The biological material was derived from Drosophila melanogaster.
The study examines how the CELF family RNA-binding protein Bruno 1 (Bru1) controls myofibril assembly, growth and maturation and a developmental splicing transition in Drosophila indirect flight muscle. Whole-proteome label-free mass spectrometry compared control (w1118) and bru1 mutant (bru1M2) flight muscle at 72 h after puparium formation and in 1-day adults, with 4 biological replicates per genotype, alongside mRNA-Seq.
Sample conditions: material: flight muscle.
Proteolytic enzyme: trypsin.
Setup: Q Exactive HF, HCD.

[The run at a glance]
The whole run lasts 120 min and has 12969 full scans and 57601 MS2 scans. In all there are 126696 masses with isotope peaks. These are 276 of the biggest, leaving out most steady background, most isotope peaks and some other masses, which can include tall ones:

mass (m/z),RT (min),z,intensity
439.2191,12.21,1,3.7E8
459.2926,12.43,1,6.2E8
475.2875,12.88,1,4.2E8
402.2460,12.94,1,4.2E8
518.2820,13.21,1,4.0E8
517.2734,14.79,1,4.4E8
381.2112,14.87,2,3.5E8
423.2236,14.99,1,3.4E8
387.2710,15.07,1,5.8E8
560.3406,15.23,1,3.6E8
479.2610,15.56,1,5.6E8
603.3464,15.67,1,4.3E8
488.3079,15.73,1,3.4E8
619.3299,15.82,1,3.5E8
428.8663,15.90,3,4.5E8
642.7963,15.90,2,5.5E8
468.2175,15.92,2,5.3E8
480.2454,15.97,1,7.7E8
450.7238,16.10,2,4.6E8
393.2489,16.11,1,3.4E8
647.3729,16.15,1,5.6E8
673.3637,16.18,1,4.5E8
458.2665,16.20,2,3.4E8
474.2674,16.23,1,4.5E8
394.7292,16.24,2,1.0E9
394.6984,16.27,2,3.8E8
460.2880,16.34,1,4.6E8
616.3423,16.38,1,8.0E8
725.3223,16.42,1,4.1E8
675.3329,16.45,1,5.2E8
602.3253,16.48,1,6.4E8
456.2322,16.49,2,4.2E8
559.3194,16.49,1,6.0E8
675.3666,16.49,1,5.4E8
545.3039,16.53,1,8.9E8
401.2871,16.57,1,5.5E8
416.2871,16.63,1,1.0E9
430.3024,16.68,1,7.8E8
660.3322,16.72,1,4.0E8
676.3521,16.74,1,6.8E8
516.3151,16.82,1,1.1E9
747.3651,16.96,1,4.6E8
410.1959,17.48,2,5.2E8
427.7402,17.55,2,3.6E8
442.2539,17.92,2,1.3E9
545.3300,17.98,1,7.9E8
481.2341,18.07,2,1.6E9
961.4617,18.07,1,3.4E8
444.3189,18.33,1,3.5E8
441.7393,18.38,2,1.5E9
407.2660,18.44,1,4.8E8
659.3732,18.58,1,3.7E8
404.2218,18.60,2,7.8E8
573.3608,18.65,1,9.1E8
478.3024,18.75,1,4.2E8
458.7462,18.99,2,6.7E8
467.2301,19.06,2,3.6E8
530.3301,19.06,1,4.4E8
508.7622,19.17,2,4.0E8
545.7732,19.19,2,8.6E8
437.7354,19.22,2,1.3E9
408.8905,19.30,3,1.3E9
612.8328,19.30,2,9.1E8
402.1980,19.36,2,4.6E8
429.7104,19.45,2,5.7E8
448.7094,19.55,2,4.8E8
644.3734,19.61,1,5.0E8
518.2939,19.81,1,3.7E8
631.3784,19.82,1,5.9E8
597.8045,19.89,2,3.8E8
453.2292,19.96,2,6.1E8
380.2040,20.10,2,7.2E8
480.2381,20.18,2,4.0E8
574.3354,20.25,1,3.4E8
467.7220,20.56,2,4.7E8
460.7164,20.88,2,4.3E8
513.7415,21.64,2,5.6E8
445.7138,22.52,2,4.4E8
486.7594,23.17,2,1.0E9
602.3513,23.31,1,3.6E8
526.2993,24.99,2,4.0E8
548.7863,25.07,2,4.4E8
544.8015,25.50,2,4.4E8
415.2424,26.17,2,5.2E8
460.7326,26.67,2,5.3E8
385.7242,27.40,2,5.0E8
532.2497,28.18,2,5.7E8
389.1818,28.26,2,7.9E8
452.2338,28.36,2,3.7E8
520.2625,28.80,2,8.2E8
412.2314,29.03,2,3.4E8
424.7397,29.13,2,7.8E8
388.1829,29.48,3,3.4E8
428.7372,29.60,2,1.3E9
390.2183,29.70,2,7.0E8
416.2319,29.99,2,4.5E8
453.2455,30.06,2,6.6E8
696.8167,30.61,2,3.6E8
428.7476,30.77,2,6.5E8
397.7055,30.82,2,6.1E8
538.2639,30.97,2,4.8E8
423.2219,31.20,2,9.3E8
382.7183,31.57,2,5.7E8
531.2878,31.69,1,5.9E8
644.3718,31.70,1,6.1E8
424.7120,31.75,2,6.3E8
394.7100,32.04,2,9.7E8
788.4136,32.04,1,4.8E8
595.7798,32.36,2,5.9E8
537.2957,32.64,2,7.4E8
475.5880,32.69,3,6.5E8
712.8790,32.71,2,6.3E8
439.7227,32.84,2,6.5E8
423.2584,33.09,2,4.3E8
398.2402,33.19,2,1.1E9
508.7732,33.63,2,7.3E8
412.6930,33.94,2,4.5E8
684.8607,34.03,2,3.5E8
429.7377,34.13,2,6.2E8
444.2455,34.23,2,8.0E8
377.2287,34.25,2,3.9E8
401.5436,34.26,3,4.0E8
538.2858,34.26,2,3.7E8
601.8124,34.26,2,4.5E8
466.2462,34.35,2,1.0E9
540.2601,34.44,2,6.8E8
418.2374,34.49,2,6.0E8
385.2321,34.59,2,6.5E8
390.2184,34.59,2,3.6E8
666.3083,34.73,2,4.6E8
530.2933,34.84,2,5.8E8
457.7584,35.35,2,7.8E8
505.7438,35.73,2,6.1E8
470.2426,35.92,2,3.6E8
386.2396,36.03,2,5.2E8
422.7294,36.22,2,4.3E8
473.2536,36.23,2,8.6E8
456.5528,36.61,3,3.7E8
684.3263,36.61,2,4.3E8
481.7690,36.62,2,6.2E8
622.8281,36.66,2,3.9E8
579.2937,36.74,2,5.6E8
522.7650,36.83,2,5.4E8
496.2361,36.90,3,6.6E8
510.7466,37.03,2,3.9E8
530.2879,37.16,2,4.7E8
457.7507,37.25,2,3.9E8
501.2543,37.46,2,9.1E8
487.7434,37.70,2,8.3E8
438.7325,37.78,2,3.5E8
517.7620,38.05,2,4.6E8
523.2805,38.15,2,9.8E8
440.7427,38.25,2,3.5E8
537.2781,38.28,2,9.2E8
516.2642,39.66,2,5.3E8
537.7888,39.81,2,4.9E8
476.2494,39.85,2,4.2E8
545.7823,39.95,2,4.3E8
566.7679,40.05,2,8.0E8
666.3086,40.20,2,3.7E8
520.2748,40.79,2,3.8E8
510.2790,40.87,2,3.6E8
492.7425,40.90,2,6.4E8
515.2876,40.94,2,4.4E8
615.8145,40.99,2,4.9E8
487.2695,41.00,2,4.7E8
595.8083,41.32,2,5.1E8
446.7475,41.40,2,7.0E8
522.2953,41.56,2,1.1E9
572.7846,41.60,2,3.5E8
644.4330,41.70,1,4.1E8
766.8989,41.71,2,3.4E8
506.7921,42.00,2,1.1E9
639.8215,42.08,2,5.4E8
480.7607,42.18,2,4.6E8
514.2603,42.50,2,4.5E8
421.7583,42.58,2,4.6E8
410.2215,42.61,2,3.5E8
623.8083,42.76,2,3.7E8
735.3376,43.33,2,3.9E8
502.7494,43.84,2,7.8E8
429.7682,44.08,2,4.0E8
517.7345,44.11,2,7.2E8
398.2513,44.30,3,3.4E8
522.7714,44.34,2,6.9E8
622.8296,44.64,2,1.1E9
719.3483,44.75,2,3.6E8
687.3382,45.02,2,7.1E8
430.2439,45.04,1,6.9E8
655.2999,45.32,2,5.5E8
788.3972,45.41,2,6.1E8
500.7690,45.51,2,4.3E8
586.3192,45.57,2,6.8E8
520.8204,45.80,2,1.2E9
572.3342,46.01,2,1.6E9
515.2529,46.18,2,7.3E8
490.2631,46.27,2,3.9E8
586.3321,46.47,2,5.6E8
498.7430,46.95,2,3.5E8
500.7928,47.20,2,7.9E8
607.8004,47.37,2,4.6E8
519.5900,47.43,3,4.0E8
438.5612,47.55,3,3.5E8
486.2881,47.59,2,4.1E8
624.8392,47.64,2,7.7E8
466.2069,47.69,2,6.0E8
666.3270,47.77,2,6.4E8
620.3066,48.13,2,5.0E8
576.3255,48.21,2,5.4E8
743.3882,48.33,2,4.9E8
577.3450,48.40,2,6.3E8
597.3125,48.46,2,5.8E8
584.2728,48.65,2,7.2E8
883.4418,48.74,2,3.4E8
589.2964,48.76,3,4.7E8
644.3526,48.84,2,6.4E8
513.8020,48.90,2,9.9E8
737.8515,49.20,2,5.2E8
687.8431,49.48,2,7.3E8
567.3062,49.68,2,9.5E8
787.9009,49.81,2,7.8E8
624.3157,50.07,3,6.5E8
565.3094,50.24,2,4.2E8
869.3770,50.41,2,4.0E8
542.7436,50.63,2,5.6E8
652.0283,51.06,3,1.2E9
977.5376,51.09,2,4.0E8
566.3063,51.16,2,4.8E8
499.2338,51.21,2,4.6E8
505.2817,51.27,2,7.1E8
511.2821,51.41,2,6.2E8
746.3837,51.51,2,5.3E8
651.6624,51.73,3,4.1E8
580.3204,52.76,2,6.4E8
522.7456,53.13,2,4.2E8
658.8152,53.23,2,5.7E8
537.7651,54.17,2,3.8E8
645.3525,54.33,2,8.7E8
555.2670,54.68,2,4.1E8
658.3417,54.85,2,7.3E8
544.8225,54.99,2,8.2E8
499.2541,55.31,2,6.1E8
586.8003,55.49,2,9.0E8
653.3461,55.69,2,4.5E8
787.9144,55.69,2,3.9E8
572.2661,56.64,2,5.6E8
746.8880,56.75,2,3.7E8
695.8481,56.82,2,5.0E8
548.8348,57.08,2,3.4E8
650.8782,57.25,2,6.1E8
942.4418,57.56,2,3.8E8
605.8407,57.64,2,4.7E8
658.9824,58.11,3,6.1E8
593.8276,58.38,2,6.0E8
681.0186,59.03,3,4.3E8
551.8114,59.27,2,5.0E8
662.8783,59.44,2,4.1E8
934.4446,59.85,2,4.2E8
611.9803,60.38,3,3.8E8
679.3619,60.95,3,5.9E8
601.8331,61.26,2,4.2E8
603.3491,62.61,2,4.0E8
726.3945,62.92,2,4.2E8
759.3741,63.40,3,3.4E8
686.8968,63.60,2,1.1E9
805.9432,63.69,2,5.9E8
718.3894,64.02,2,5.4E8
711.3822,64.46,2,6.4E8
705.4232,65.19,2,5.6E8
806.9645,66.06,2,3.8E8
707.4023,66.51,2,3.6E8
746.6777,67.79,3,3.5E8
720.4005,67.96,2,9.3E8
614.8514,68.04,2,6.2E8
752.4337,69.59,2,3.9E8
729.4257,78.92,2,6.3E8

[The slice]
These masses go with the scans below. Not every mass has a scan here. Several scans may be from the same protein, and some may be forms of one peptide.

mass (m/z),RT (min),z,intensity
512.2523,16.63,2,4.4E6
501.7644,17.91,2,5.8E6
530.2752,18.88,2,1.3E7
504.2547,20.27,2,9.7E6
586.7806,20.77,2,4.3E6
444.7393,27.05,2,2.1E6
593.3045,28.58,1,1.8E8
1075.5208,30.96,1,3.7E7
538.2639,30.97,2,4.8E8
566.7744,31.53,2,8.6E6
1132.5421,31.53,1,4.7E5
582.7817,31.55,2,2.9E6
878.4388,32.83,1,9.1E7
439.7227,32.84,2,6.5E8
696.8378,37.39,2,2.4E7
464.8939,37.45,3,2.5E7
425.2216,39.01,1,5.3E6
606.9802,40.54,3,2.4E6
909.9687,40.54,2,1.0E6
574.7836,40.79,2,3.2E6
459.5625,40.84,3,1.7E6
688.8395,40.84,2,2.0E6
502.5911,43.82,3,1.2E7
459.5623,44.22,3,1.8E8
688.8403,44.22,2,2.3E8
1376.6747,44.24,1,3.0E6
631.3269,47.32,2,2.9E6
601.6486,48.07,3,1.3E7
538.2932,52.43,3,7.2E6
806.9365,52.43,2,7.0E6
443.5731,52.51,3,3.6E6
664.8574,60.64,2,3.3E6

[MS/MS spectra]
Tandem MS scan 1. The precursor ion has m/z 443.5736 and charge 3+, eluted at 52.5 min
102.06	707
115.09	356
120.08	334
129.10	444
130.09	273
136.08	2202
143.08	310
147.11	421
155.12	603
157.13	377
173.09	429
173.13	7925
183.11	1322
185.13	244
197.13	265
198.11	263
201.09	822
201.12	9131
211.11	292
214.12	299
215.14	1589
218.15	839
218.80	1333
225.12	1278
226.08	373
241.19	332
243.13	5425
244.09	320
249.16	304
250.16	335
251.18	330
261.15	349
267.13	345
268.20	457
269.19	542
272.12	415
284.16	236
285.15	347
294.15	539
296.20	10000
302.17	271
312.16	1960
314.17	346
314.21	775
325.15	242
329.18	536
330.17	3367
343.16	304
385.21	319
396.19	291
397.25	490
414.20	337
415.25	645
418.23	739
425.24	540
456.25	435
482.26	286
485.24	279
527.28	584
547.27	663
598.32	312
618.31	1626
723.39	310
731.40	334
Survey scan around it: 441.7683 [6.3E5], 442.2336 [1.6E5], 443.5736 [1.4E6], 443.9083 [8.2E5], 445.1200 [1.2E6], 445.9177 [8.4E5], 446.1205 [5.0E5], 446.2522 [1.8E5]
Proposed sequence: AALEAAAIAEAEAK
Match probability: 0.99
Fragment annotation:
* 102.06 = Imm-E
* 115.09 = a2
* 129.10 = y1-H2O
* 130.09 = y1-NH3
* 143.08 = b2
* 147.11 = y1
* 201.12 = y2-NH3
* 214.12 = internal-AAA
* 218.15 = y2
* 272.12 = internal-EAA
* 314.17 = internal-ALE
* 329.18 = y3-H2O
* 330.17 = y3-NH3
* 343.16 = internal-EAAA
* 385.21 = b4
* 418.23 = y4
* 456.25 = b5
* 527.28 = b6
* 547.27 = y5
* 598.32 = b7
* 618.31 = y6
* 731.40 = y7

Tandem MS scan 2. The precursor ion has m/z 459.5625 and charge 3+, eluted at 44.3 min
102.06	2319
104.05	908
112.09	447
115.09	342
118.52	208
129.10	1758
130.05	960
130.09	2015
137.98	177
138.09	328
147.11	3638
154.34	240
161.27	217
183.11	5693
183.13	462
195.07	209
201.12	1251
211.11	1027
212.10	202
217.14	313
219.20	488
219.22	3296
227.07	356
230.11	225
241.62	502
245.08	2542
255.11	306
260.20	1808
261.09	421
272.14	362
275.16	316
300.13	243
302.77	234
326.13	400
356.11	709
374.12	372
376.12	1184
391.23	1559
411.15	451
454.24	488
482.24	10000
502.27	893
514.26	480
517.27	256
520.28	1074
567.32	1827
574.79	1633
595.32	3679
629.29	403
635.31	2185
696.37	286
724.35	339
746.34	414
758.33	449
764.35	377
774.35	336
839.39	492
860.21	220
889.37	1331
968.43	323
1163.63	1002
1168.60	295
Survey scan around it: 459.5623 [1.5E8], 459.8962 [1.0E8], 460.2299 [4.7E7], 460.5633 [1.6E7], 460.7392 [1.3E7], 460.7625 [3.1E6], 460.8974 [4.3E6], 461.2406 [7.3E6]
Proposed sequence: EVDRLEDEMIK
Match probability: 0.99
Fragment annotation:
* 102.06 = a1
* 104.05 = Imm-M
* 112.09 = Imm-R-NH3
* 129.10 = y1-H2O
* 130.09 = y1-NH3
* 147.11 = y1
* 201.12 = a2
* 211.11 = b2-H2O
* 227.07 = internal-ED-H2O
* 241.62 = b4-H2O++
* 245.08 = internal-ED
* 260.20 = y2
* 261.09 = internal-EM
* 272.14 = internal-DR
* 326.13 = b3-H2O
* 356.11 = internal-EDE-H2O
* 374.12 = internal-EDE
* 376.12 = internal-DEM
* 391.23 = y3
* 482.24 = b4-H2O
* 502.27 = y4-H2O
* 514.26 = internal-DRLE
* 517.27 = y8++
* 520.28 = y4
* 574.79 = y9++
* 595.32 = b5-H2O
* 635.31 = y5
* 746.34 = y6-H2O
* 764.35 = y6
* 839.39 = b7-H2O
* 968.43 = b8-H2O

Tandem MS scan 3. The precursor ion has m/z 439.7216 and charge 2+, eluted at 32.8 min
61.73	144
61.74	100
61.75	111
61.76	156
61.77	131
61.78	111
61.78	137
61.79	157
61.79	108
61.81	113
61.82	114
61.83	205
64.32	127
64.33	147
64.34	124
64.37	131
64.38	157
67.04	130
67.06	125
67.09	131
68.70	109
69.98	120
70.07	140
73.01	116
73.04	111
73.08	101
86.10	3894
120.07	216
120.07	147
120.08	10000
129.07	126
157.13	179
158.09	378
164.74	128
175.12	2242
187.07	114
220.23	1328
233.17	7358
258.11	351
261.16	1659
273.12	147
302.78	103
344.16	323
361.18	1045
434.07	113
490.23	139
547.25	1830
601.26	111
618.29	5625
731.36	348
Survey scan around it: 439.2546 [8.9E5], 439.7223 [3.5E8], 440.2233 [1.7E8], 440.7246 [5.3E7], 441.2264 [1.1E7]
Proposed sequence: FLAGEADR
Match probability: 0.99
Fragment annotation:
* 86.10 = Imm-L/I
* 120.08 = Imm-F
* 129.07 = internal-AG
* 158.09 = y1-NH3
* 175.12 = y1
* 187.07 = internal-GE
* 233.17 = a2
* 258.11 = internal-AGE
* 261.16 = b2
* 273.12 = y2-NH3
* 344.16 = y3-NH3
* 361.18 = y3
* 490.23 = y4
* 547.25 = y5
* 618.29 = y6
* 731.36 = y7

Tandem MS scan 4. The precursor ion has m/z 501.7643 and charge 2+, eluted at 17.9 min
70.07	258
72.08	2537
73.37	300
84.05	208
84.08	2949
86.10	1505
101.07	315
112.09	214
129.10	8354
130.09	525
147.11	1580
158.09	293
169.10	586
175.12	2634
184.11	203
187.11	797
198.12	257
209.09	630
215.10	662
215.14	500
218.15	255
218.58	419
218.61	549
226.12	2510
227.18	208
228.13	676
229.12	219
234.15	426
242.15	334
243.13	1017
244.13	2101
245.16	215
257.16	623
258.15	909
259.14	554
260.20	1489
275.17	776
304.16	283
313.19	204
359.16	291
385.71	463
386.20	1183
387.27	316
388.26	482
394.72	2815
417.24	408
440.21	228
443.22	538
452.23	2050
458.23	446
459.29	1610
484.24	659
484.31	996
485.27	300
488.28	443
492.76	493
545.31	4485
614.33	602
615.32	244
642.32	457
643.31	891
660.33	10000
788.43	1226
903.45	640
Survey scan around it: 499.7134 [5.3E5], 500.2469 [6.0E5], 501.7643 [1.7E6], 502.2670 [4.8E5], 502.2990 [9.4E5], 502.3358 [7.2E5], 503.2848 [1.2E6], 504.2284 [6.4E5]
Proposed sequence: VDKDGALER
Match probability: 0.99
Fragment annotation:
* 72.08 = Imm-V
* 84.05 = Imm-E-H2O
* 84.08 = Imm-K-NH3
* 86.10 = Imm-L/I
* 112.09 = Imm-R-NH3
* 158.09 = y1-NH3
* 175.12 = y1
* 187.11 = a2
* 215.10 = b2
* 215.14 = internal-LE-CO
* 242.15 = internal-GAL
* 243.13 = internal-LE
* 244.13 = internal-DK
* 304.16 = y2
* 359.16 = internal-DKD
* 385.71 = y7-H2O++
* 386.20 = y7-NH3++
* 394.72 = y7++
* 417.24 = y3
* 440.21 = b4-H2O
* 443.22 = y8-H2O++
* 452.23 = y8++
* 458.23 = b4
* 488.28 = y4
* 492.76 = precursor-H2O++
* 545.31 = y5
* 642.32 = y6-H2O
* 643.31 = y6-NH3
* 660.33 = y6
* 788.43 = y7
* 903.45 = y8

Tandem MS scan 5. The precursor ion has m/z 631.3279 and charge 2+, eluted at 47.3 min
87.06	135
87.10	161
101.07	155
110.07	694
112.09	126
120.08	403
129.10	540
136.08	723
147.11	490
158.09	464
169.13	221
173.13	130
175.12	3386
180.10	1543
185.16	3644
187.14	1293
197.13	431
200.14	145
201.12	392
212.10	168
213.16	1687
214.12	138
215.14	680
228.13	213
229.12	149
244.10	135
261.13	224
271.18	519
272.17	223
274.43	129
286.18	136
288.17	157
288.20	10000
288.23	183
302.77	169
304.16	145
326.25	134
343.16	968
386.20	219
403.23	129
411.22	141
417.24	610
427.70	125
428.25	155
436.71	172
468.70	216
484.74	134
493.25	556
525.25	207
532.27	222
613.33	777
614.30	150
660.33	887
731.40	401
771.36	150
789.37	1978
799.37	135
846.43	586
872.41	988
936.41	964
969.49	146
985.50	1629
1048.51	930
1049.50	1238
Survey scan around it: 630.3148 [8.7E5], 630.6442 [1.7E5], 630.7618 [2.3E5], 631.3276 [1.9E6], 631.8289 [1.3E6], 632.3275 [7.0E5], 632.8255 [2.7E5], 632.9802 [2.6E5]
Proposed sequence: LVLM(+15.99)EQDLER
Match probability: 0.99
Fragment annotation:
* 101.07 = Imm-Q
* 112.09 = Imm-R-NH3
* 158.09 = y1-NH3
* 175.12 = y1
* 185.16 = a2
* 213.16 = b2
* 304.16 = y2
* 326.25 = b3
* 417.24 = y3
* 436.71 = y7-CH4SO++
* 468.70 = y7++
* 493.25 = y8-CH4SO++
* 525.25 = y8++
* 532.27 = y4
* 660.33 = y5
* 771.36 = y6-H2O
* 789.37 = y6
* 872.41 = y7-CH4SO
* 936.41 = y7
* 985.50 = y8-CH4SO
* 1049.50 = y8

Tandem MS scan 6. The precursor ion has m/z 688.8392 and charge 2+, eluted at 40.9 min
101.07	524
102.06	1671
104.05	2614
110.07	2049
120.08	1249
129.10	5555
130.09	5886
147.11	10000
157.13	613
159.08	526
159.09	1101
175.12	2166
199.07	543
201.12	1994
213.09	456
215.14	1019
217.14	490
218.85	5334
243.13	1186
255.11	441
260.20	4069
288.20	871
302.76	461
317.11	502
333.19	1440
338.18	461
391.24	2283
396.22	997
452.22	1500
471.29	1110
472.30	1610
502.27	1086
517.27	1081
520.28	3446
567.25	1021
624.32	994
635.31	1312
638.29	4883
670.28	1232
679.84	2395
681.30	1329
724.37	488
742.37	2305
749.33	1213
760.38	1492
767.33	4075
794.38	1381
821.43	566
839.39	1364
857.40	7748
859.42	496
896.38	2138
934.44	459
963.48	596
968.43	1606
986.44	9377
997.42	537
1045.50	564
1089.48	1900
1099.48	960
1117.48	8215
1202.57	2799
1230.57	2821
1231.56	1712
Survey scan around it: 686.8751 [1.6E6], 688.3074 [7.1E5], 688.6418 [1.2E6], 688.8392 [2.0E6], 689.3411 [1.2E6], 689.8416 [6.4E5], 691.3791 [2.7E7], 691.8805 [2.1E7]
The same neutral mass as scan 2, at another charge, but 3 min earlier. Recurring here: scan 2's y1, y2, y3, y4, y5 and y8++.
Proposed sequence: EVDRLEDEMIK
Match probability: 0.99
Fragment annotation:
* 102.06 = a1
* 104.05 = Imm-M
* 129.10 = y1-H2O
* 130.09 = y1-NH3
* 147.11 = y1
* 201.12 = a2
* 215.14 = internal-LE-CO
* 243.13 = internal-LE
* 260.20 = y2
* 391.24 = y3
* 502.27 = y4-H2O
* 517.27 = y8++
* 520.28 = y4
* 624.32 = y10++
* 635.31 = y5
* 679.84 = precursor-H2O++
* 724.37 = b6-H2O
* 742.37 = b6
* 839.39 = b7-H2O
* 857.40 = b7
* 859.42 = y7-H2O
* 968.43 = b8-H2O
* 986.44 = b8
* 1099.48 = b9-H2O
* 1117.48 = b9
* 1202.57 = a10
* 1230.57 = b10

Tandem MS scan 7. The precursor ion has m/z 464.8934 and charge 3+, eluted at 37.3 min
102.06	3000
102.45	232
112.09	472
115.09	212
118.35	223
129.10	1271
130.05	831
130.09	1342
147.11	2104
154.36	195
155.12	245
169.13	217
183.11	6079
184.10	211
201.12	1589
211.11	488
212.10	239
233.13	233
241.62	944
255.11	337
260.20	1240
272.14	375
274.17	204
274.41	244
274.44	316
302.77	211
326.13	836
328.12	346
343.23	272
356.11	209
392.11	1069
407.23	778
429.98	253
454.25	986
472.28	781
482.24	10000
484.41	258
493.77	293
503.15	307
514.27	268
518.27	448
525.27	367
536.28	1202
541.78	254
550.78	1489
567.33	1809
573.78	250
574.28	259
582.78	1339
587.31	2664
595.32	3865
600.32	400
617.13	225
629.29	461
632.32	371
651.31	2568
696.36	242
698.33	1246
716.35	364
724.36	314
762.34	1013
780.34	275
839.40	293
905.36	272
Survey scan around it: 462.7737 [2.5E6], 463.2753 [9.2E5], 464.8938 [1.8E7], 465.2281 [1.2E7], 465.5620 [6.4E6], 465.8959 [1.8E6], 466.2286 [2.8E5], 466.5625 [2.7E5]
Compared with scan 2, this peptide measures about 15.99 Da heavier. Recurring here: scan 2's y1 and y2. Moved by the same mass, divided by the ion's charge: that scan's y3 to 407.23, y4 to 536.28, y5 to 651.31, y6 to 780.34, y8++ to 525.27.
Proposed sequence: EVDRLEDEM(+15.99)IK
Match probability: 0.99
Fragment annotation:
* 102.06 = a1
* 112.09 = Imm-R-NH3
* 129.10 = y1-H2O
* 130.09 = y1-NH3
* 147.11 = y1
* 201.12 = a2
* 211.11 = b2-H2O
* 241.62 = b4-H2O++
* 260.20 = y2
* 272.14 = internal-DR
* 326.13 = b3-H2O
* 343.23 = y3-CH4SO
* 392.11 = internal-DEM(+15.99)
* 407.23 = y3
* 472.28 = y4-CH4SO
* 482.24 = b4-H2O
* 514.27 = internal-DRLE
* 518.27 = y4-H2O
* 525.27 = y8++
* 536.28 = y4
* 550.78 = y9-CH4SO++
* 573.78 = y9-H2O++
* 574.28 = y9-H2O++ M+1
* 582.78 = y9++
* 587.31 = y5-CH4SO
* 595.32 = b5-H2O
* 600.32 = y10-CH4SO++
* 632.32 = y10++
* 651.31 = y5
* 716.35 = y6-CH4SO
* 724.36 = b6-H2O
* 762.34 = y6-H2O
* 780.34 = y6
* 839.40 = b7-H2O

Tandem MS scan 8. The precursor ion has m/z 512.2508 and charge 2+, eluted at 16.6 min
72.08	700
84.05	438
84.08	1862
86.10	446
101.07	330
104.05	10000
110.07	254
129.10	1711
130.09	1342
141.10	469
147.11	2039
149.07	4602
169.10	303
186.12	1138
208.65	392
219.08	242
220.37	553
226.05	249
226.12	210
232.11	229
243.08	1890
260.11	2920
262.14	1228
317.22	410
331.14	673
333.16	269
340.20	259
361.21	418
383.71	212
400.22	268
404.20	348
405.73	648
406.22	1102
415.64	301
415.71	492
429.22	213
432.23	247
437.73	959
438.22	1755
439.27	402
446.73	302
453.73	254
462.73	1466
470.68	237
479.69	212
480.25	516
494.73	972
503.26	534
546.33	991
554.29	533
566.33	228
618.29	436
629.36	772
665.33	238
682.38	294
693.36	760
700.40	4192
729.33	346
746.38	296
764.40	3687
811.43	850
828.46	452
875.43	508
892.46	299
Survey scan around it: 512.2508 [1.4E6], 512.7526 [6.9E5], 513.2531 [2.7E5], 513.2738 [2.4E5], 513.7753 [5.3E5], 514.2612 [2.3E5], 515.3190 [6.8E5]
Proposed sequence: MQAM(+15.99)K(+57.02)VDK
Match probability: 0.90
Fragment annotation:
* 72.08 = Imm-V
* 84.05 = Imm-Q-NH3
* 84.08 = Imm-K-NH3
* 101.07 = Imm-Q
* 104.05 = Imm-M
* 129.10 = y1-H2O
* 130.09 = y1-NH3
* 147.11 = y1
* 219.08 = internal-AM(+15.99)
* 232.11 = a2
* 243.08 = b2-NH3
* 260.11 = b2
* 262.14 = y2
* 331.14 = b3
* 333.16 = internal-M(+15.99)K(+57.02)
* 361.21 = y3
* 400.22 = internal-K(+57.02)VD
* 404.20 = internal-AM(+15.99)K(+57.02)
* 432.23 = internal-M(+15.99)K(+57.02)V
* 437.73 = y7-H2O++
* 438.22 = y7-NH3++
* 446.73 = y7++
* 480.25 = precursor-CH4SO++
* 503.26 = internal-AM(+15.99)K(+57.02)V
* 546.33 = y4
* 629.36 = y5-CH4SO
* 693.36 = y5
* 700.40 = y6-CH4SO
* 764.40 = y6
* 828.46 = y7-CH4SO
* 875.43 = y7-NH3
* 892.46 = y7

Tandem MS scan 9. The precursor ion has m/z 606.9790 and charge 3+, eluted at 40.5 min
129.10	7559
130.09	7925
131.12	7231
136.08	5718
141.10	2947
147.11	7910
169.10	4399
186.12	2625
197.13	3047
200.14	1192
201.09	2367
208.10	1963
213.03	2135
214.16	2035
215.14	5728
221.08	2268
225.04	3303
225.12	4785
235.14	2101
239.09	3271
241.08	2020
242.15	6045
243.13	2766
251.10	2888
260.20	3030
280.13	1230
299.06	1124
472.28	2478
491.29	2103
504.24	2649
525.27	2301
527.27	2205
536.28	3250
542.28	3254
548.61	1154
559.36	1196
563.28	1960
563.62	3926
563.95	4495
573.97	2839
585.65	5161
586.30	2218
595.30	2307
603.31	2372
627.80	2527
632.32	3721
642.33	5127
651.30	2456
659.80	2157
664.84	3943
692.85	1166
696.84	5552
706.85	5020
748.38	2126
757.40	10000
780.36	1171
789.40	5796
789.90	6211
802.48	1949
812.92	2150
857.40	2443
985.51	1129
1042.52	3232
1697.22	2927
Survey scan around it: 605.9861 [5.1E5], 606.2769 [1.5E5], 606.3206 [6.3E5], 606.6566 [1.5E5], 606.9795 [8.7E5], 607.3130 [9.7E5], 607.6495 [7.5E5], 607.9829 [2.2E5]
Against scan 7, the neutral mass is about 426.26 Da heavier. The peaks in common include scan 7's y1, y2, y4, y5, y8++ and y10++.
Proposed sequence: LQK(+57.02)EVDRLEDEM(+15.99)IK
Match probability: 0.75
Fragment annotation:
* 129.10 = y1-H2O
* 130.09 = y1-NH3
* 147.11 = y1
* 214.16 = a2
* 225.12 = b2-NH3
* 242.15 = b2
* 260.20 = y2
* 472.28 = y4-CH4SO
* 525.27 = y8++
* 536.28 = y4
* 585.65 = precursor-CH4SO+++
* 632.32 = y10++
* 642.33 = b10++
* 651.30 = y5
* 664.84 = y11-CH4SO++
* 696.84 = y11++
* 706.85 = b11++
* 757.40 = y12-CH4SO++
* 789.40 = y12++
* 789.90 = y12++ M+1

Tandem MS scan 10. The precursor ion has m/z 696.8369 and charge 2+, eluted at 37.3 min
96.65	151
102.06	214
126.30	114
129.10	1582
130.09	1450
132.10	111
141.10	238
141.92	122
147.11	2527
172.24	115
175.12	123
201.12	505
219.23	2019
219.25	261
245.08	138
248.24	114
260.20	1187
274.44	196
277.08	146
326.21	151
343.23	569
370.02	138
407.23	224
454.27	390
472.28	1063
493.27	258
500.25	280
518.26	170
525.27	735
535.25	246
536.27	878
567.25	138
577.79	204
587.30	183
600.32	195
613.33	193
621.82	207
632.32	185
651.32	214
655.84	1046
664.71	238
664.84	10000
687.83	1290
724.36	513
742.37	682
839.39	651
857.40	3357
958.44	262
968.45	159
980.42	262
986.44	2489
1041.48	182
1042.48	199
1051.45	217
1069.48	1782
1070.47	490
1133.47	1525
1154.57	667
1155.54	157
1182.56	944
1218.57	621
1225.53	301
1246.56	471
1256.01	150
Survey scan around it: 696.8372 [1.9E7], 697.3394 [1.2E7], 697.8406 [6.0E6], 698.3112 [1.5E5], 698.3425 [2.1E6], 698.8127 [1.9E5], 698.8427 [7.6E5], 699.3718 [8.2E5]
Same neutral mass as scan 7, in a different charge state and at about the same time. The peaks in common include scan 7's y1, y2, y3, y4, y8++ and y10++.
Proposed sequence: EVDRLEDEM(+15.99)IK
Match probability: 0.99
Fragment annotation:
* 102.06 = a1
* 129.10 = y1-H2O
* 130.09 = y1-NH3
* 147.11 = y1
* 201.12 = a2
* 245.08 = internal-ED
* 260.20 = y2
* 277.08 = internal-EM(+15.99)
* 343.23 = y3-CH4SO
* 407.23 = y3
* 472.28 = y4-CH4SO
* 493.27 = y8-CH4SO++
* 500.25 = b4
* 525.27 = y8++
* 536.27 = y4
* 567.25 = b9++
* 587.30 = y5-CH4SO
* 600.32 = y10-CH4SO++
* 613.33 = b5
* 632.32 = y10++
* 664.84 = precursor-CH4SO++
* 687.83 = precursor-H2O++
* 724.36 = b6-H2O
* 742.37 = b6
* 839.39 = b7-H2O
* 857.40 = b7
* 986.44 = b8
* 1069.48 = b9-CH4SO
* 1133.47 = b9
* 1218.57 = a10
* 1246.56 = b10

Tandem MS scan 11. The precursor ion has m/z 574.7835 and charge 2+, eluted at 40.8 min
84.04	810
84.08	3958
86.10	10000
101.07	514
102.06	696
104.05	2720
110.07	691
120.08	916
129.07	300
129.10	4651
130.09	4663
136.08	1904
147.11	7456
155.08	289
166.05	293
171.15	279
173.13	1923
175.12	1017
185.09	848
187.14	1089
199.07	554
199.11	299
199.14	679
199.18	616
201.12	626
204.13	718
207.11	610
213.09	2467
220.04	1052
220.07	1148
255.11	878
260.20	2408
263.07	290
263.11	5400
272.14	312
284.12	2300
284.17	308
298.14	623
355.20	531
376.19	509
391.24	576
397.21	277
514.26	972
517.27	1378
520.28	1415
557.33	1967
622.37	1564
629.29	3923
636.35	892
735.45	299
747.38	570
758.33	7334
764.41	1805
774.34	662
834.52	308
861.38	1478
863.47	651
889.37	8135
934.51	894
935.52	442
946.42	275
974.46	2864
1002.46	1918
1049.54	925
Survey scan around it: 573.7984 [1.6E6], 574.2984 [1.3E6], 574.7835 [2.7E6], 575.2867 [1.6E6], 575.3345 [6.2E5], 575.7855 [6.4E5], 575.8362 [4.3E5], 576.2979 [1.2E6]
Compared with scan 6, the neutral mass is about 228.11 Da lighter. Shared peaks include scan 6's y1, y2, y3, y4 and y8++. Shifted by that mass: that scan's b6 to 514.26 (b4 here), b7 to 629.29 (b5 here), b8 to 758.33 (b6 here), b9 to 889.37 (b7 here), b10 to 1002.46 (b8 here).
Proposed sequence: DRLEDEMIK
Match probability: 0.99
Fragment annotation:
* 84.04 = Imm-E-H2O
* 84.08 = Imm-K-NH3
* 86.10 = Imm-L/I
* 102.06 = Imm-E
* 104.05 = Imm-M
* 129.10 = y1-H2O
* 130.09 = y1-NH3
* 147.11 = y1
* 255.11 = b2-NH3
* 260.20 = y2
* 272.14 = b2
* 391.24 = y3
* 514.26 = b4
* 517.27 = y8++
* 520.28 = y4
* 629.29 = b5
* 758.33 = b6
* 861.38 = a7
* 889.37 = b7
* 974.46 = a8
* 1002.46 = b8

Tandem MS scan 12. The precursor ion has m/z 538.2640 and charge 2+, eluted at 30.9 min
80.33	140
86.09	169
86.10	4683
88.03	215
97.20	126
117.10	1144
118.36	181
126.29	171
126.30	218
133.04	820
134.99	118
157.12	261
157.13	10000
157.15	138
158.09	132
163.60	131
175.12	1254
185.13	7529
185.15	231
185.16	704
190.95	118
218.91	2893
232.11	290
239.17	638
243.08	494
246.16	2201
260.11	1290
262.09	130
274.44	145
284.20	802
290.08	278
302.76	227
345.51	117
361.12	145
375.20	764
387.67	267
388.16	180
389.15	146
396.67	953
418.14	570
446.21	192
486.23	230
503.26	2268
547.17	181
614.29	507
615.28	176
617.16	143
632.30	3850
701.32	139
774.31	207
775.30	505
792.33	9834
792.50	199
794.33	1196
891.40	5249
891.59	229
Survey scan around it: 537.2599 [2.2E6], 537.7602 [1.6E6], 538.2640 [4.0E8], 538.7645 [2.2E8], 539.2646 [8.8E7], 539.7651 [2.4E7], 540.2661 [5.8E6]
Proposed sequence: ALVC(+57.02)EQEAR
Match probability: 0.99
Fragment annotation:
* 86.10 = Imm-L/I
* 133.04 = Imm-C(cam)
* 157.13 = a2
* 158.09 = y1-NH3
* 175.12 = y1
* 185.13 = b2
* 232.11 = internal-VC(+57.02)-CO
* 246.16 = y2
* 260.11 = internal-VC(+57.02)
* 284.20 = b3
* 290.08 = internal-C(+57.02)E
* 375.20 = y3
* 387.67 = y6-H2O++
* 389.15 = internal-VC(+57.02)E
* 396.67 = y6++
* 418.14 = internal-C(+57.02)EQ
* 446.21 = y7++
* 486.23 = y4-NH3
* 503.26 = y4
* 614.29 = y5-H2O
* 632.30 = y5
* 775.30 = y6-NH3
* 792.33 = y6
* 891.40 = y7

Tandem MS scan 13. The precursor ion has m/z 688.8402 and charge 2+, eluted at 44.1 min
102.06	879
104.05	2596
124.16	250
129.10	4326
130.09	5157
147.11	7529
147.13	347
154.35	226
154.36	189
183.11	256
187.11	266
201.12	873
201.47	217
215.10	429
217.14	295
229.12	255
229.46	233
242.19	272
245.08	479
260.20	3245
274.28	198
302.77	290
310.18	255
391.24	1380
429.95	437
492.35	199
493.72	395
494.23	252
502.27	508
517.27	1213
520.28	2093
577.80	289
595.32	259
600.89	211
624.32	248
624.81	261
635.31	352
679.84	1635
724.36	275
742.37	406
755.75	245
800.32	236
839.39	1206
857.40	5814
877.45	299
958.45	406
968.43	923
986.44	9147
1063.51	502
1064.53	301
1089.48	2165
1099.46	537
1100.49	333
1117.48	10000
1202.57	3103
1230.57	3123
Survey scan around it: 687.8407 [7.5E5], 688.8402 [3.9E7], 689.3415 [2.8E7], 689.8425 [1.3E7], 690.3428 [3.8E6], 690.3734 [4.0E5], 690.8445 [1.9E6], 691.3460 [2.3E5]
The same neutral mass as scan 2, in a different charge state and at about the same time. Recurring here: scan 2's y1, y2, y3, y4, y5 and y8++.
Proposed sequence: EVDRLEDEMIK
Match probability: 0.99
Fragment annotation:
* 102.06 = a1
* 104.05 = Imm-M
* 129.10 = y1-H2O
* 130.09 = y1-NH3
* 147.11 = y1
* 187.11 = internal-VD-CO
* 201.12 = a2
* 215.10 = internal-VD
* 229.12 = b2
* 242.19 = y2-H2O
* 245.08 = internal-ED
* 260.20 = y2
* 391.24 = y3
* 493.72 = b8++
* 502.27 = y4-H2O
* 517.27 = y8++
* 520.28 = y4
* 595.32 = b5-H2O
* 624.32 = y10++
* 635.31 = y5
* 679.84 = precursor-H2O++
* 724.36 = b6-H2O
* 742.37 = b6
* 839.39 = b7-H2O
* 857.40 = b7
* 958.45 = a8
* 968.43 = b8-H2O
* 986.44 = b8
* 1089.48 = a9
* 1099.46 = b9-H2O
* 1117.48 = b9
* 1202.57 = a10
* 1230.57 = b10

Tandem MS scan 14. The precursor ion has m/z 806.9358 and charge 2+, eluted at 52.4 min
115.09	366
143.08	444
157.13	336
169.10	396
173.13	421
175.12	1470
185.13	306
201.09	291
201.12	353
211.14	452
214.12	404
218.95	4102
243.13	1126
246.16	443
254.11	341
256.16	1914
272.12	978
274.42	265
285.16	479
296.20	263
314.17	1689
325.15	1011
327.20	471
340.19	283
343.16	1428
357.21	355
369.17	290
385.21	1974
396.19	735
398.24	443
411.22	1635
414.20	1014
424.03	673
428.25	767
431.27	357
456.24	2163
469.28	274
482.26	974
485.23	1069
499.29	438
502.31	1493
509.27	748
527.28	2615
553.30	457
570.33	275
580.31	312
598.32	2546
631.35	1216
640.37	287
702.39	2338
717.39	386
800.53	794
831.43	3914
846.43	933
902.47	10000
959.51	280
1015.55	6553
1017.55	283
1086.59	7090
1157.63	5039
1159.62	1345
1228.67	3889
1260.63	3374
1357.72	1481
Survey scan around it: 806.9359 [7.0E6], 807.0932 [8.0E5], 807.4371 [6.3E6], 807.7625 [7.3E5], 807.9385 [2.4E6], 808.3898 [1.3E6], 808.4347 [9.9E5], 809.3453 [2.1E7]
Relative to scan 1, the neutral mass is about 284.16 Da heavier. Recurring here: scan 1's b2, b4, b5, b6 and b7. Moved by the same mass: scan 1's y1 to 431.27 (y3 here), y2 to 502.31 (y4 here), y4 to 702.39 (y6 here), y5 to 831.43 (y7 here), y6 to 902.47 (y8 here).
Proposed sequence: AALEAAAIAEAEAK(+57.02)AR
Match probability: 0.90
Fragment annotation:
* 115.09 = a2
* 143.08 = b2
* 157.13 = internal-AL-CO
* 175.12 = y1
* 185.13 = internal-AL
* 201.09 = internal-EA
* 214.12 = internal-AAA
* 243.13 = internal-LE
* 246.16 = y2
* 254.11 = internal-EAA-H2O
* 256.16 = b3
* 272.12 = internal-EAA
* 314.17 = internal-ALE
* 327.20 = internal-AAAI
* 343.16 = internal-EAAA
* 357.21 = a4
* 385.21 = b4
* 428.25 = a5
* 431.27 = y3
* 456.24 = b5
* 499.29 = a6
* 502.31 = y4
* 509.27 = b6-H2O
* 527.28 = b6
* 570.33 = a7
* 580.31 = b7-H2O
* 598.32 = b7
* 631.35 = y5
* 702.39 = y6
* 831.43 = y7
* 902.47 = y8
* 1015.55 = y9
* 1086.59 = y10
* 1157.63 = y11
* 1228.67 = y12
* 1357.72 = y13

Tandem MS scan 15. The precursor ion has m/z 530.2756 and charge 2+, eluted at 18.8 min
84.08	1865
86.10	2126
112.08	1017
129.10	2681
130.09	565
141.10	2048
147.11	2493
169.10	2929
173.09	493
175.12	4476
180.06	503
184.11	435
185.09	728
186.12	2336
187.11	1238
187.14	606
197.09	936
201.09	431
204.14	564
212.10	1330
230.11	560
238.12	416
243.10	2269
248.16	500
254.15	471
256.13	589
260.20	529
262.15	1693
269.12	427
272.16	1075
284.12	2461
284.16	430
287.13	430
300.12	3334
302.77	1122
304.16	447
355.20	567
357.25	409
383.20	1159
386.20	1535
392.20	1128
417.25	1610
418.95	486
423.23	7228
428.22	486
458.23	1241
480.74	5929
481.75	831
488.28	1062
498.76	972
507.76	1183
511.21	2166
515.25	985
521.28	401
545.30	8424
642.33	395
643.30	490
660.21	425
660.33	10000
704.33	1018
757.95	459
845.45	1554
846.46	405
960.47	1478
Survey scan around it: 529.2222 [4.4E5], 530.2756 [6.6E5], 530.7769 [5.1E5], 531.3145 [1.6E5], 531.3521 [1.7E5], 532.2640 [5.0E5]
Relative to scan 4, the neutral mass is about 57.02 Da heavier. Shared peaks include scan 4's y1, y2, y3, y4, y5 and y6. Shifted by that mass, divided by the ion's charge: scan 4's b4 to 515.25, y7 to 845.45, y7++ to 423.23, y8 to 960.47, y8++ to 480.74.
Proposed sequence: VDK(+57.02)DGALER
Match probability: 0.75
Fragment annotation:
* 86.10 = Imm-L/I
* 175.12 = y1
* 187.11 = a2
* 197.09 = b2-H2O
* 287.13 = y2-NH3
* 304.16 = y2
* 383.20 = b3-NH3
* 417.25 = y3
* 423.23 = y7++
* 480.74 = y8++
* 488.28 = y4
* 515.25 = b4
* 521.28 = precursor-H2O++
* 545.30 = y5
* 642.33 = y6-H2O
* 643.30 = b6
* 660.33 = y6
* 845.45 = y7
* 960.47 = y8

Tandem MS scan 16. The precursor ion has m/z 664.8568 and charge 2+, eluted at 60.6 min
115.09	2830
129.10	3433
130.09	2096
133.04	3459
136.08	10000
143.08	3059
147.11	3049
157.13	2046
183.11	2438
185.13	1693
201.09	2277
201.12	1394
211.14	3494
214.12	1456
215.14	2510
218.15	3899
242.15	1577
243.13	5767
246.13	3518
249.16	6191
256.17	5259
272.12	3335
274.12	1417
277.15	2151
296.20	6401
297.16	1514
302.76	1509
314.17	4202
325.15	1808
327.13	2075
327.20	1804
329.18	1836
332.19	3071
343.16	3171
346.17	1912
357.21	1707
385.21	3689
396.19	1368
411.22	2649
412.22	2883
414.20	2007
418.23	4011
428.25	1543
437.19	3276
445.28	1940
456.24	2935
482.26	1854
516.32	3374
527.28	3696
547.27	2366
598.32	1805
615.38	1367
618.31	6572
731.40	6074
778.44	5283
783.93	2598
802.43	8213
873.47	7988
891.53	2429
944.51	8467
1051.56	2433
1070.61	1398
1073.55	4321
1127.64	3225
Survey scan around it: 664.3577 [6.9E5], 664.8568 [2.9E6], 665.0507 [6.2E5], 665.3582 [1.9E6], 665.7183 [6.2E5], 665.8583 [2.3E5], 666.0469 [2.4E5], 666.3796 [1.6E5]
The same neutral mass as scan 1, at another charge, but 8 min later. Shared peaks include that scan's b6, b7, y1, y2, y4, y5, y6 and y7.
Proposed sequence: AALEAAAIAEAEAK
Match probability: 0.99
Fragment annotation:
* 115.09 = a2
* 129.10 = y1-H2O
* 130.09 = y1-NH3
* 143.08 = b2
* 147.11 = y1
* 201.12 = y2-NH3
* 214.12 = internal-AAA
* 218.15 = y2
* 256.17 = b3
* 272.12 = internal-EAA
* 314.17 = internal-ALE
* 327.20 = internal-AAAI
* 329.18 = y3-H2O
* 343.16 = internal-EAAA
* 357.21 = a4
* 385.21 = b4
* 418.23 = y4
* 428.25 = a5
* 456.24 = b5
* 527.28 = b6
* 547.27 = y5
* 598.32 = b7
* 618.31 = y6
* 731.40 = y7
* 802.43 = y8
* 873.47 = y9
* 944.51 = y10
* 1073.55 = y11

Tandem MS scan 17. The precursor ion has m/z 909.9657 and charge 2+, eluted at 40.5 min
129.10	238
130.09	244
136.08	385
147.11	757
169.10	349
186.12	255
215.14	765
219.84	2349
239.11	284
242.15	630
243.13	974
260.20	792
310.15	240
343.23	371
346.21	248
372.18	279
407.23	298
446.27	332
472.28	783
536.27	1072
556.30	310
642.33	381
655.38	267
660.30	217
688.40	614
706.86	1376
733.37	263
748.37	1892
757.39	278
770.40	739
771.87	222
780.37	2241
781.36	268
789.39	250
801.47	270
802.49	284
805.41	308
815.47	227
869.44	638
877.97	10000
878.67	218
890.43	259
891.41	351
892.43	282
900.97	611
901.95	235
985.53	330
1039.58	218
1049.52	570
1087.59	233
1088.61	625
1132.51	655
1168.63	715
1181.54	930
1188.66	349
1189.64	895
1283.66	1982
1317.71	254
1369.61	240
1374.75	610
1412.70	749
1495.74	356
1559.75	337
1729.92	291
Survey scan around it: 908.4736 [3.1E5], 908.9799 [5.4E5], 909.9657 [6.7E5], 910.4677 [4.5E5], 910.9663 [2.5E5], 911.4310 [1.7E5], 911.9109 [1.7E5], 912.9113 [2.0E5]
Relative to scan 10, the neutral mass is about 426.26 Da heavier. The peaks in common include scan 10's y1, y2, y3 and y4. Shifted by that mass: that scan's b5 to 1039.58 (b8 here), b6 to 1168.63 (b9 here), b7 to 1283.66 (b10 here), b8 to 1412.70 (b11 here), b9 to 1559.75 (b12 here).
Proposed sequence: LQK(+57.02)EVDRLEDEM(+15.99)IK
Match probability: 0.65
Alternative assignments: LQKE(+57.02)VDRLEDEM(+15.99)IK, 0.10
Fragment annotation (top candidate):
* 129.10 = y1-H2O
* 130.09 = y1-NH3
* 147.11 = y1
* 242.15 = b2
* 260.20 = y2
* 343.23 = y3-CH4SO
* 407.23 = y3
* 472.28 = y4-CH4SO
* 536.27 = y4
* 556.30 = b4
* 642.33 = b10++
* 655.38 = b5
* 706.86 = b11++
* 757.39 = y12-CH4SO++
* 770.40 = b6
* 771.87 = b12-NH3++
* 780.37 = b12++
* 789.39 = y12++
* 877.97 = precursor-CH4SO++
* 900.97 = precursor-H2O++
* 985.53 = y8-CH4SO
* 1039.58 = b8
* 1049.52 = y8
* 1168.63 = b9
* 1283.66 = b10
* 1412.70 = b11
* 1495.74 = b12-CH4SO
* 1559.75 = b12

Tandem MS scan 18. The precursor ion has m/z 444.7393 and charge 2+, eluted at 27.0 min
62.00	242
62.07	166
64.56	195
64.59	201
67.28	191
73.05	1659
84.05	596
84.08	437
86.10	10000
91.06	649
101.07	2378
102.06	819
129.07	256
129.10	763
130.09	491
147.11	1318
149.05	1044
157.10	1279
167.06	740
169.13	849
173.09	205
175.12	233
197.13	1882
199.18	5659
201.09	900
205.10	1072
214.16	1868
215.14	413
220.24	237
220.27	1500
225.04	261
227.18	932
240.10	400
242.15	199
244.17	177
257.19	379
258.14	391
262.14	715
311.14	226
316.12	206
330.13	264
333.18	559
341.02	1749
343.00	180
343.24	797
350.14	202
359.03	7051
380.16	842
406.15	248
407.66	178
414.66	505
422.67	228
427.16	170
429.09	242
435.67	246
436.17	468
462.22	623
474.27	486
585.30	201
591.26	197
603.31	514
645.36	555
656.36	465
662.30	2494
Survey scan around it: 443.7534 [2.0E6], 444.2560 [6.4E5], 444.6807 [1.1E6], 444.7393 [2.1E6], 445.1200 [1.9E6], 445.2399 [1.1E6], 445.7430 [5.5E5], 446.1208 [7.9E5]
Proposed sequence: LIAEEADK
Match probability: 0.99
Fragment annotation:
* 84.05 = Imm-E-H2O
* 84.08 = Imm-K-NH3
* 86.10 = Imm-L/I
* 102.06 = Imm-E
* 129.10 = y1-H2O
* 130.09 = y1-NH3
* 147.11 = y1
* 199.18 = a2
* 227.18 = b2
* 262.14 = y2
* 316.12 = internal-EAD
* 330.13 = internal-AEE
* 333.18 = y3
* 462.22 = y4
* 591.26 = y5
* 662.30 = y6

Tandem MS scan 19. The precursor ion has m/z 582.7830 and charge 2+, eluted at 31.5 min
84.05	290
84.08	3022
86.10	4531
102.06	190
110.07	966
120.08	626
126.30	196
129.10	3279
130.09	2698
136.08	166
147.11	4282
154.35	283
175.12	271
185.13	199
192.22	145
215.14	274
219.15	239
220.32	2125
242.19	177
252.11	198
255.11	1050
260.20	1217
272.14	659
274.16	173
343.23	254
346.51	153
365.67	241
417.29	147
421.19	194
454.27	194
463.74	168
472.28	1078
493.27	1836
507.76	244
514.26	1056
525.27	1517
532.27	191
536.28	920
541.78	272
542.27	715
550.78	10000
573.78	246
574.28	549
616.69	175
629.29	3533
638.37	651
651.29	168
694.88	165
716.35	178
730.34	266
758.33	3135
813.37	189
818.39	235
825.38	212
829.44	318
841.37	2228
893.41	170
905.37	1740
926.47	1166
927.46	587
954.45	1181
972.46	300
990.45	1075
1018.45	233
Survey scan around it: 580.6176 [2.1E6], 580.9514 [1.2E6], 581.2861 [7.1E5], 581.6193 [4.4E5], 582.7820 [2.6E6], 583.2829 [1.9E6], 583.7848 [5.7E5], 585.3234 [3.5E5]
Relative to scan 11, this peptide measures about 16.00 Da heavier. The peaks in common include that scan's b2, b4, b5, b6, y1 and y2. Moved by the same mass, divided by the ion's charge: that scan's b7 to 905.37, b8 to 1018.45, y4 to 536.28, y8++ to 525.27.
Proposed sequence: DRLEDEM(+15.99)IK
Match probability: 0.99
Fragment annotation:
* 84.05 = Imm-E-H2O
* 84.08 = Imm-K-NH3
* 86.10 = Imm-L/I
* 102.06 = Imm-E
* 129.10 = y1-H2O
* 130.09 = y1-NH3
* 147.11 = y1
* 242.19 = y2-H2O
* 255.11 = b2-NH3
* 260.20 = y2
* 272.14 = b2
* 343.23 = y3-CH4SO
* 472.28 = y4-CH4SO
* 493.27 = y8-CH4SO++
* 514.26 = b4
* 525.27 = y8++
* 536.28 = y4
* 550.78 = precursor-CH4SO++
* 573.78 = precursor-H2O++
* 629.29 = b5
* 758.33 = b6
* 841.37 = b7-CH4SO
* 905.37 = b7
* 954.45 = b8-CH4SO
* 990.45 = a8
* 1018.45 = b8

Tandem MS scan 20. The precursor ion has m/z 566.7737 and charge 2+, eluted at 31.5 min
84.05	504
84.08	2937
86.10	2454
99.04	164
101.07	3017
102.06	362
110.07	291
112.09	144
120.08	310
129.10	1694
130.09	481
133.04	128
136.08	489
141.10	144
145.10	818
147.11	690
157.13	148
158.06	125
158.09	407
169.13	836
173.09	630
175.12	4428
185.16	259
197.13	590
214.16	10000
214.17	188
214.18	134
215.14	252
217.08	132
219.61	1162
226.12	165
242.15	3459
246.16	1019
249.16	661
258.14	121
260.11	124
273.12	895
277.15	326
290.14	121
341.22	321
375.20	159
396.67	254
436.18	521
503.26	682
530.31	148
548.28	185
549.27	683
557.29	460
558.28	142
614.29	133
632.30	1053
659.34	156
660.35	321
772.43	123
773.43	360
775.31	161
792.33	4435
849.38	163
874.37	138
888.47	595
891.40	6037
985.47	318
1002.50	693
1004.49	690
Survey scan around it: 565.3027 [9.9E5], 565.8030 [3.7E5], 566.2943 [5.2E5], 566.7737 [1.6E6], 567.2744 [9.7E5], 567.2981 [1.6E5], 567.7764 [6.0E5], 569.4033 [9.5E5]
Relative to scan 12, this peptide measures about 57.02 Da heavier. Shared peaks include scan 12's y1, y2, y3, y4, y5, y6, y6++ and y7. Moved by the same mass: that scan's b2 to 242.15, b3 to 341.22.
Proposed sequence: (+57.02)-ALVC(+57.02)EQEAR
Match probability: 0.85
Fragment annotation:
* 84.05 = Imm-E-H2O
* 86.10 = Imm-L/I
* 101.07 = a1
* 102.06 = Imm-E
* 112.09 = Imm-R-NH3
* 133.04 = Imm-C(cam)
* 158.09 = y1-NH3
* 175.12 = y1
* 214.16 = a2
* 242.15 = b2
* 246.16 = y2
* 260.11 = internal-VC(+57.02)
* 341.22 = b3
* 375.20 = y3
* 396.67 = y6++
* 503.26 = y4
* 614.29 = y5-H2O
* 632.30 = y5
* 775.31 = y6-NH3
* 792.33 = y6
* 874.37 = y7-NH3
* 891.40 = y7
* 1004.49 = y8

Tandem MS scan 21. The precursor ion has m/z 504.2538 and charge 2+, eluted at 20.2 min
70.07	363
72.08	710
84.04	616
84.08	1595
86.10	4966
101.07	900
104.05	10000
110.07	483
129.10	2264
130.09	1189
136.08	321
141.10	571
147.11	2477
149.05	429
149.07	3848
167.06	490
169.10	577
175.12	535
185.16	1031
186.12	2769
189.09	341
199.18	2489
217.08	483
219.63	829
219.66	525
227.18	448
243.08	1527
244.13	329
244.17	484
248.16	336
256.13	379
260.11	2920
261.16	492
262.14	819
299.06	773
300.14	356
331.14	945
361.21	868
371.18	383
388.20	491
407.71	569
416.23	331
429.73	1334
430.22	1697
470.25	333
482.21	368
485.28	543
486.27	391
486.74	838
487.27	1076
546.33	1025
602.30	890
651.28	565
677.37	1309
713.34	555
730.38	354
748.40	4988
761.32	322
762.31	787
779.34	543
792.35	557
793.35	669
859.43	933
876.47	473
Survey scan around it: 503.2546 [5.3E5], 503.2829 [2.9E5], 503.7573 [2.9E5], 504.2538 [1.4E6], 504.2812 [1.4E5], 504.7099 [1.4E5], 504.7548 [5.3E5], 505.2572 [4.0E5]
Compared with scan 8, the neutral mass is about 15.99 Da lighter. Recurring here: that scan's b2, b3, y1, y2, y3 and y4. Moved by the same mass: that scan's y5 to 677.37, y6 to 748.40, y7 to 876.47.
Proposed sequence: MQAMK(+57.02)VDK
Match probability: 0.75
Fragment annotation:
* 72.08 = Imm-V
* 84.04 = Imm-Q-NH3
* 84.08 = Imm-K-NH3
* 101.07 = Imm-Q
* 104.05 = Imm-M
* 129.10 = y1-H2O
* 130.09 = y1-NH3
* 147.11 = y1
* 243.08 = b2-NH3
* 244.13 = y2-H2O
* 260.11 = b2
* 262.14 = y2
* 331.14 = b3
* 361.21 = y3
* 388.20 = internal-AMK(+57.02)
* 416.23 = internal-MK(+57.02)V
* 429.73 = y7-H2O++
* 430.22 = y7-NH3++
* 487.27 = internal-AMK(+57.02)V
* 546.33 = y4
* 677.37 = y5
* 748.40 = y6
* 859.43 = y7-NH3
* 876.47 = y7

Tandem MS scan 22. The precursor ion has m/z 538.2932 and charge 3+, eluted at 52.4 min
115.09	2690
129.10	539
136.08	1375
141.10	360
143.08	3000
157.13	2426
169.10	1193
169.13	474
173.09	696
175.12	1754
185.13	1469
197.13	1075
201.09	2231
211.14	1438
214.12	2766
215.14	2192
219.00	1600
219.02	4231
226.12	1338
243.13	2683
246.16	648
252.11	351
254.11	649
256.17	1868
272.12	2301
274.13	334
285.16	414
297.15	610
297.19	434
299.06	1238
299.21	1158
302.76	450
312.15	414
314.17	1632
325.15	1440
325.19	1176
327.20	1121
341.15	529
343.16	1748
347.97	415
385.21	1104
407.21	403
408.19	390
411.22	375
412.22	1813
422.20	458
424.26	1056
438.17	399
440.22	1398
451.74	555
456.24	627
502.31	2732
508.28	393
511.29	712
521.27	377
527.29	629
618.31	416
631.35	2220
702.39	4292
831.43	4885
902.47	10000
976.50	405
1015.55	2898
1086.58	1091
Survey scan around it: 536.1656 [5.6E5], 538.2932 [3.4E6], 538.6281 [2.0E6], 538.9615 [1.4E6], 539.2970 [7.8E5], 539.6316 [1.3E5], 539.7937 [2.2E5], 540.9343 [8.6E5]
The same neutral mass as scan 14, at another charge and at about the same time. The peaks in common include that scan's y2, y4, y5, y6, y7, y8, y9 and y10.
Proposed sequence: AALEAAAIAEAEAK(+57.02)AR
Match probability: 0.75
Fragment annotation:
* 115.09 = a2
* 143.08 = b2
* 157.13 = internal-AL-CO
* 173.09 = internal-EA-CO
* 175.12 = y1
* 185.13 = internal-AL
* 201.09 = internal-EA
* 214.12 = internal-AAA
* 215.14 = internal-LE-CO
* 243.13 = internal-LE
* 246.16 = y2
* 254.11 = internal-EAA-H2O
* 256.17 = b3
* 272.12 = internal-EAA
* 314.17 = internal-ALE
* 327.20 = internal-AAAI
* 343.16 = internal-EAAA
* 385.21 = b4
* 407.21 = y7-H2O++
* 451.74 = y8++
* 456.24 = b5
* 502.31 = y4
* 508.28 = y9++
* 527.29 = b6
* 631.35 = y5
* 702.39 = y6
* 831.43 = y7
* 902.47 = y8
* 1015.55 = y9
* 1086.58 = y10

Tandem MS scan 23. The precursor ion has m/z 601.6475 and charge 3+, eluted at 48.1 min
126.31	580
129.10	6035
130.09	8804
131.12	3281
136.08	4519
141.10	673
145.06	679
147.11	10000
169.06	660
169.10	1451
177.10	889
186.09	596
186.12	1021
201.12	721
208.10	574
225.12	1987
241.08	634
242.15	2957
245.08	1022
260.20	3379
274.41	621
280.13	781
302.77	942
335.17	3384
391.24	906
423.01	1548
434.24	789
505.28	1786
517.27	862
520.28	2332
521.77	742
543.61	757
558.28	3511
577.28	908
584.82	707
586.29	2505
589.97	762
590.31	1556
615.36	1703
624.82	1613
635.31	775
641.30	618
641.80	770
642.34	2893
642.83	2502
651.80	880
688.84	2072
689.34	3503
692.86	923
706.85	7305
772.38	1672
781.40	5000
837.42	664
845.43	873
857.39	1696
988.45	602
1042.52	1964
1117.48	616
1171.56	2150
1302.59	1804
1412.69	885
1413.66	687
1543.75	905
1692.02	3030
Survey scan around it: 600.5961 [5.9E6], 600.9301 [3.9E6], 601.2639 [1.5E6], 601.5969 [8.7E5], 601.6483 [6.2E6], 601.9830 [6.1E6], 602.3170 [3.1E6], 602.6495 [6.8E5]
Compared with scan 13, the neutral mass is about 426.25 Da heavier. The peaks in common include scan 13's y1, y2, y3, y4, y5 and y8++. Shifted by that mass, divided by the ion's charge: that scan's b8 to 1412.69 (b11 here), b8++ to 706.85 (b11++ here), b9 to 1543.75 (b12 here).
Proposed sequence: LQK(+57.02)EVDRLEDEMIK
Match probability: 0.75
Fragment annotation:
* 129.10 = y1-H2O
* 130.09 = y1-NH3
* 147.11 = y1
* 225.12 = b2-NH3
* 242.15 = b2
* 245.08 = internal-ED
* 260.20 = y2
* 391.24 = y3
* 517.27 = y8++
* 520.28 = y4
* 584.82 = b9++
* 635.31 = y5
* 642.34 = b10++
* 688.84 = y11++
* 706.85 = b11++
* 772.38 = b12++
* 781.40 = y12++
* 845.43 = y13++
* 1412.69 = b11
* 1543.75 = b12

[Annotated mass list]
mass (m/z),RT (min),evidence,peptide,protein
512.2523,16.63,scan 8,MQAM(+15.99)K(+57.02)VDK,Tm1
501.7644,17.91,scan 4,VDKDGALER,Tm1
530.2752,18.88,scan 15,VDK(+57.02)DGALER (uncertain),"Tm1, if the peptide is right"
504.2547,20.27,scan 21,MQAMK(+57.02)VDK (uncertain),"Tm1, if the peptide is right"
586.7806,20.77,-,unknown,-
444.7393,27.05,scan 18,LIAEEADK,a variant or close relative of Tm1
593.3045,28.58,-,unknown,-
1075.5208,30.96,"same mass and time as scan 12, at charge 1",ALVC(+57.02)EQEAR,Tm1
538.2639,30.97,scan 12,ALVC(+57.02)EQEAR,Tm1
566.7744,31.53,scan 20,(+57.02)-ALVC(+57.02)EQEAR,Tm1
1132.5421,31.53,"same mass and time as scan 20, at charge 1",(+57.02)-ALVC(+57.02)EQEAR,Tm1
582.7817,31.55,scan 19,DRLEDEM(+15.99)IK,a variant or close relative of Tm1
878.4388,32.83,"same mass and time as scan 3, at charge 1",FLAGEADR,a variant or close relative of Tm1
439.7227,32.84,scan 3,FLAGEADR,a variant or close relative of Tm1
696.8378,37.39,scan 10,EVDRLEDEM(+15.99)IK,a variant or close relative of Tm1
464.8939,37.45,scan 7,EVDRLEDEM(+15.99)IK,a variant or close relative of Tm1
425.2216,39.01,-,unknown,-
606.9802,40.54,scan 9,LQK(+57.02)EVDRLEDEM(+15.99)IK (uncertain),"a variant or close relative of Tm1, if the peptide is right"
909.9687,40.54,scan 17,LQK(+57.02)EVDRLEDEM(+15.99)IK (uncertain),"a variant or close relative of Tm1, if the peptide is right"
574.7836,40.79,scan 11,DRLEDEMIK,a variant or close relative of Tm1
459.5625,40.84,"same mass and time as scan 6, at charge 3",EVDRLEDEMIK,a variant or close relative of Tm1
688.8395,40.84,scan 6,EVDRLEDEMIK,a variant or close relative of Tm1
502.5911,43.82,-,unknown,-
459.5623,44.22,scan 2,EVDRLEDEMIK,a variant or close relative of Tm1
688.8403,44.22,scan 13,EVDRLEDEMIK,a variant or close relative of Tm1
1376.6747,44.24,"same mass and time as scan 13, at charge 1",EVDRLEDEMIK,a variant or close relative of Tm1
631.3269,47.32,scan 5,LVLM(+15.99)EQDLER,a variant or close relative of Tm1
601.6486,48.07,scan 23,LQK(+57.02)EVDRLEDEMIK (uncertain),"a variant or close relative of Tm1, if the peptide is right"
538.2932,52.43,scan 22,AALEAAAIAEAEAK(+57.02)AR (uncertain),"a variant or close relative of Tm1, if the peptide is right"
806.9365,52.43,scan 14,AALEAAAIAEAEAK(+57.02)AR,a variant or close relative of Tm1
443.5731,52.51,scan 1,AALEAAAIAEAEAK,a variant or close relative of Tm1
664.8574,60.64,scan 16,AALEAAAIAEAEAK,a variant or close relative of Tm1

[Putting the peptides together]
- Scans 1, 2, 3, 4, 5, 6, 7, 8, 10, 11, 12, 13, 14, 16, 18, 19 and 20: 10 peptides of Tropomyosin-1, isoforms 33/34 (Tm1, P49455) or of its close relatives. Scans 9, 15, 17, 21, 22 and 23 may belong here too.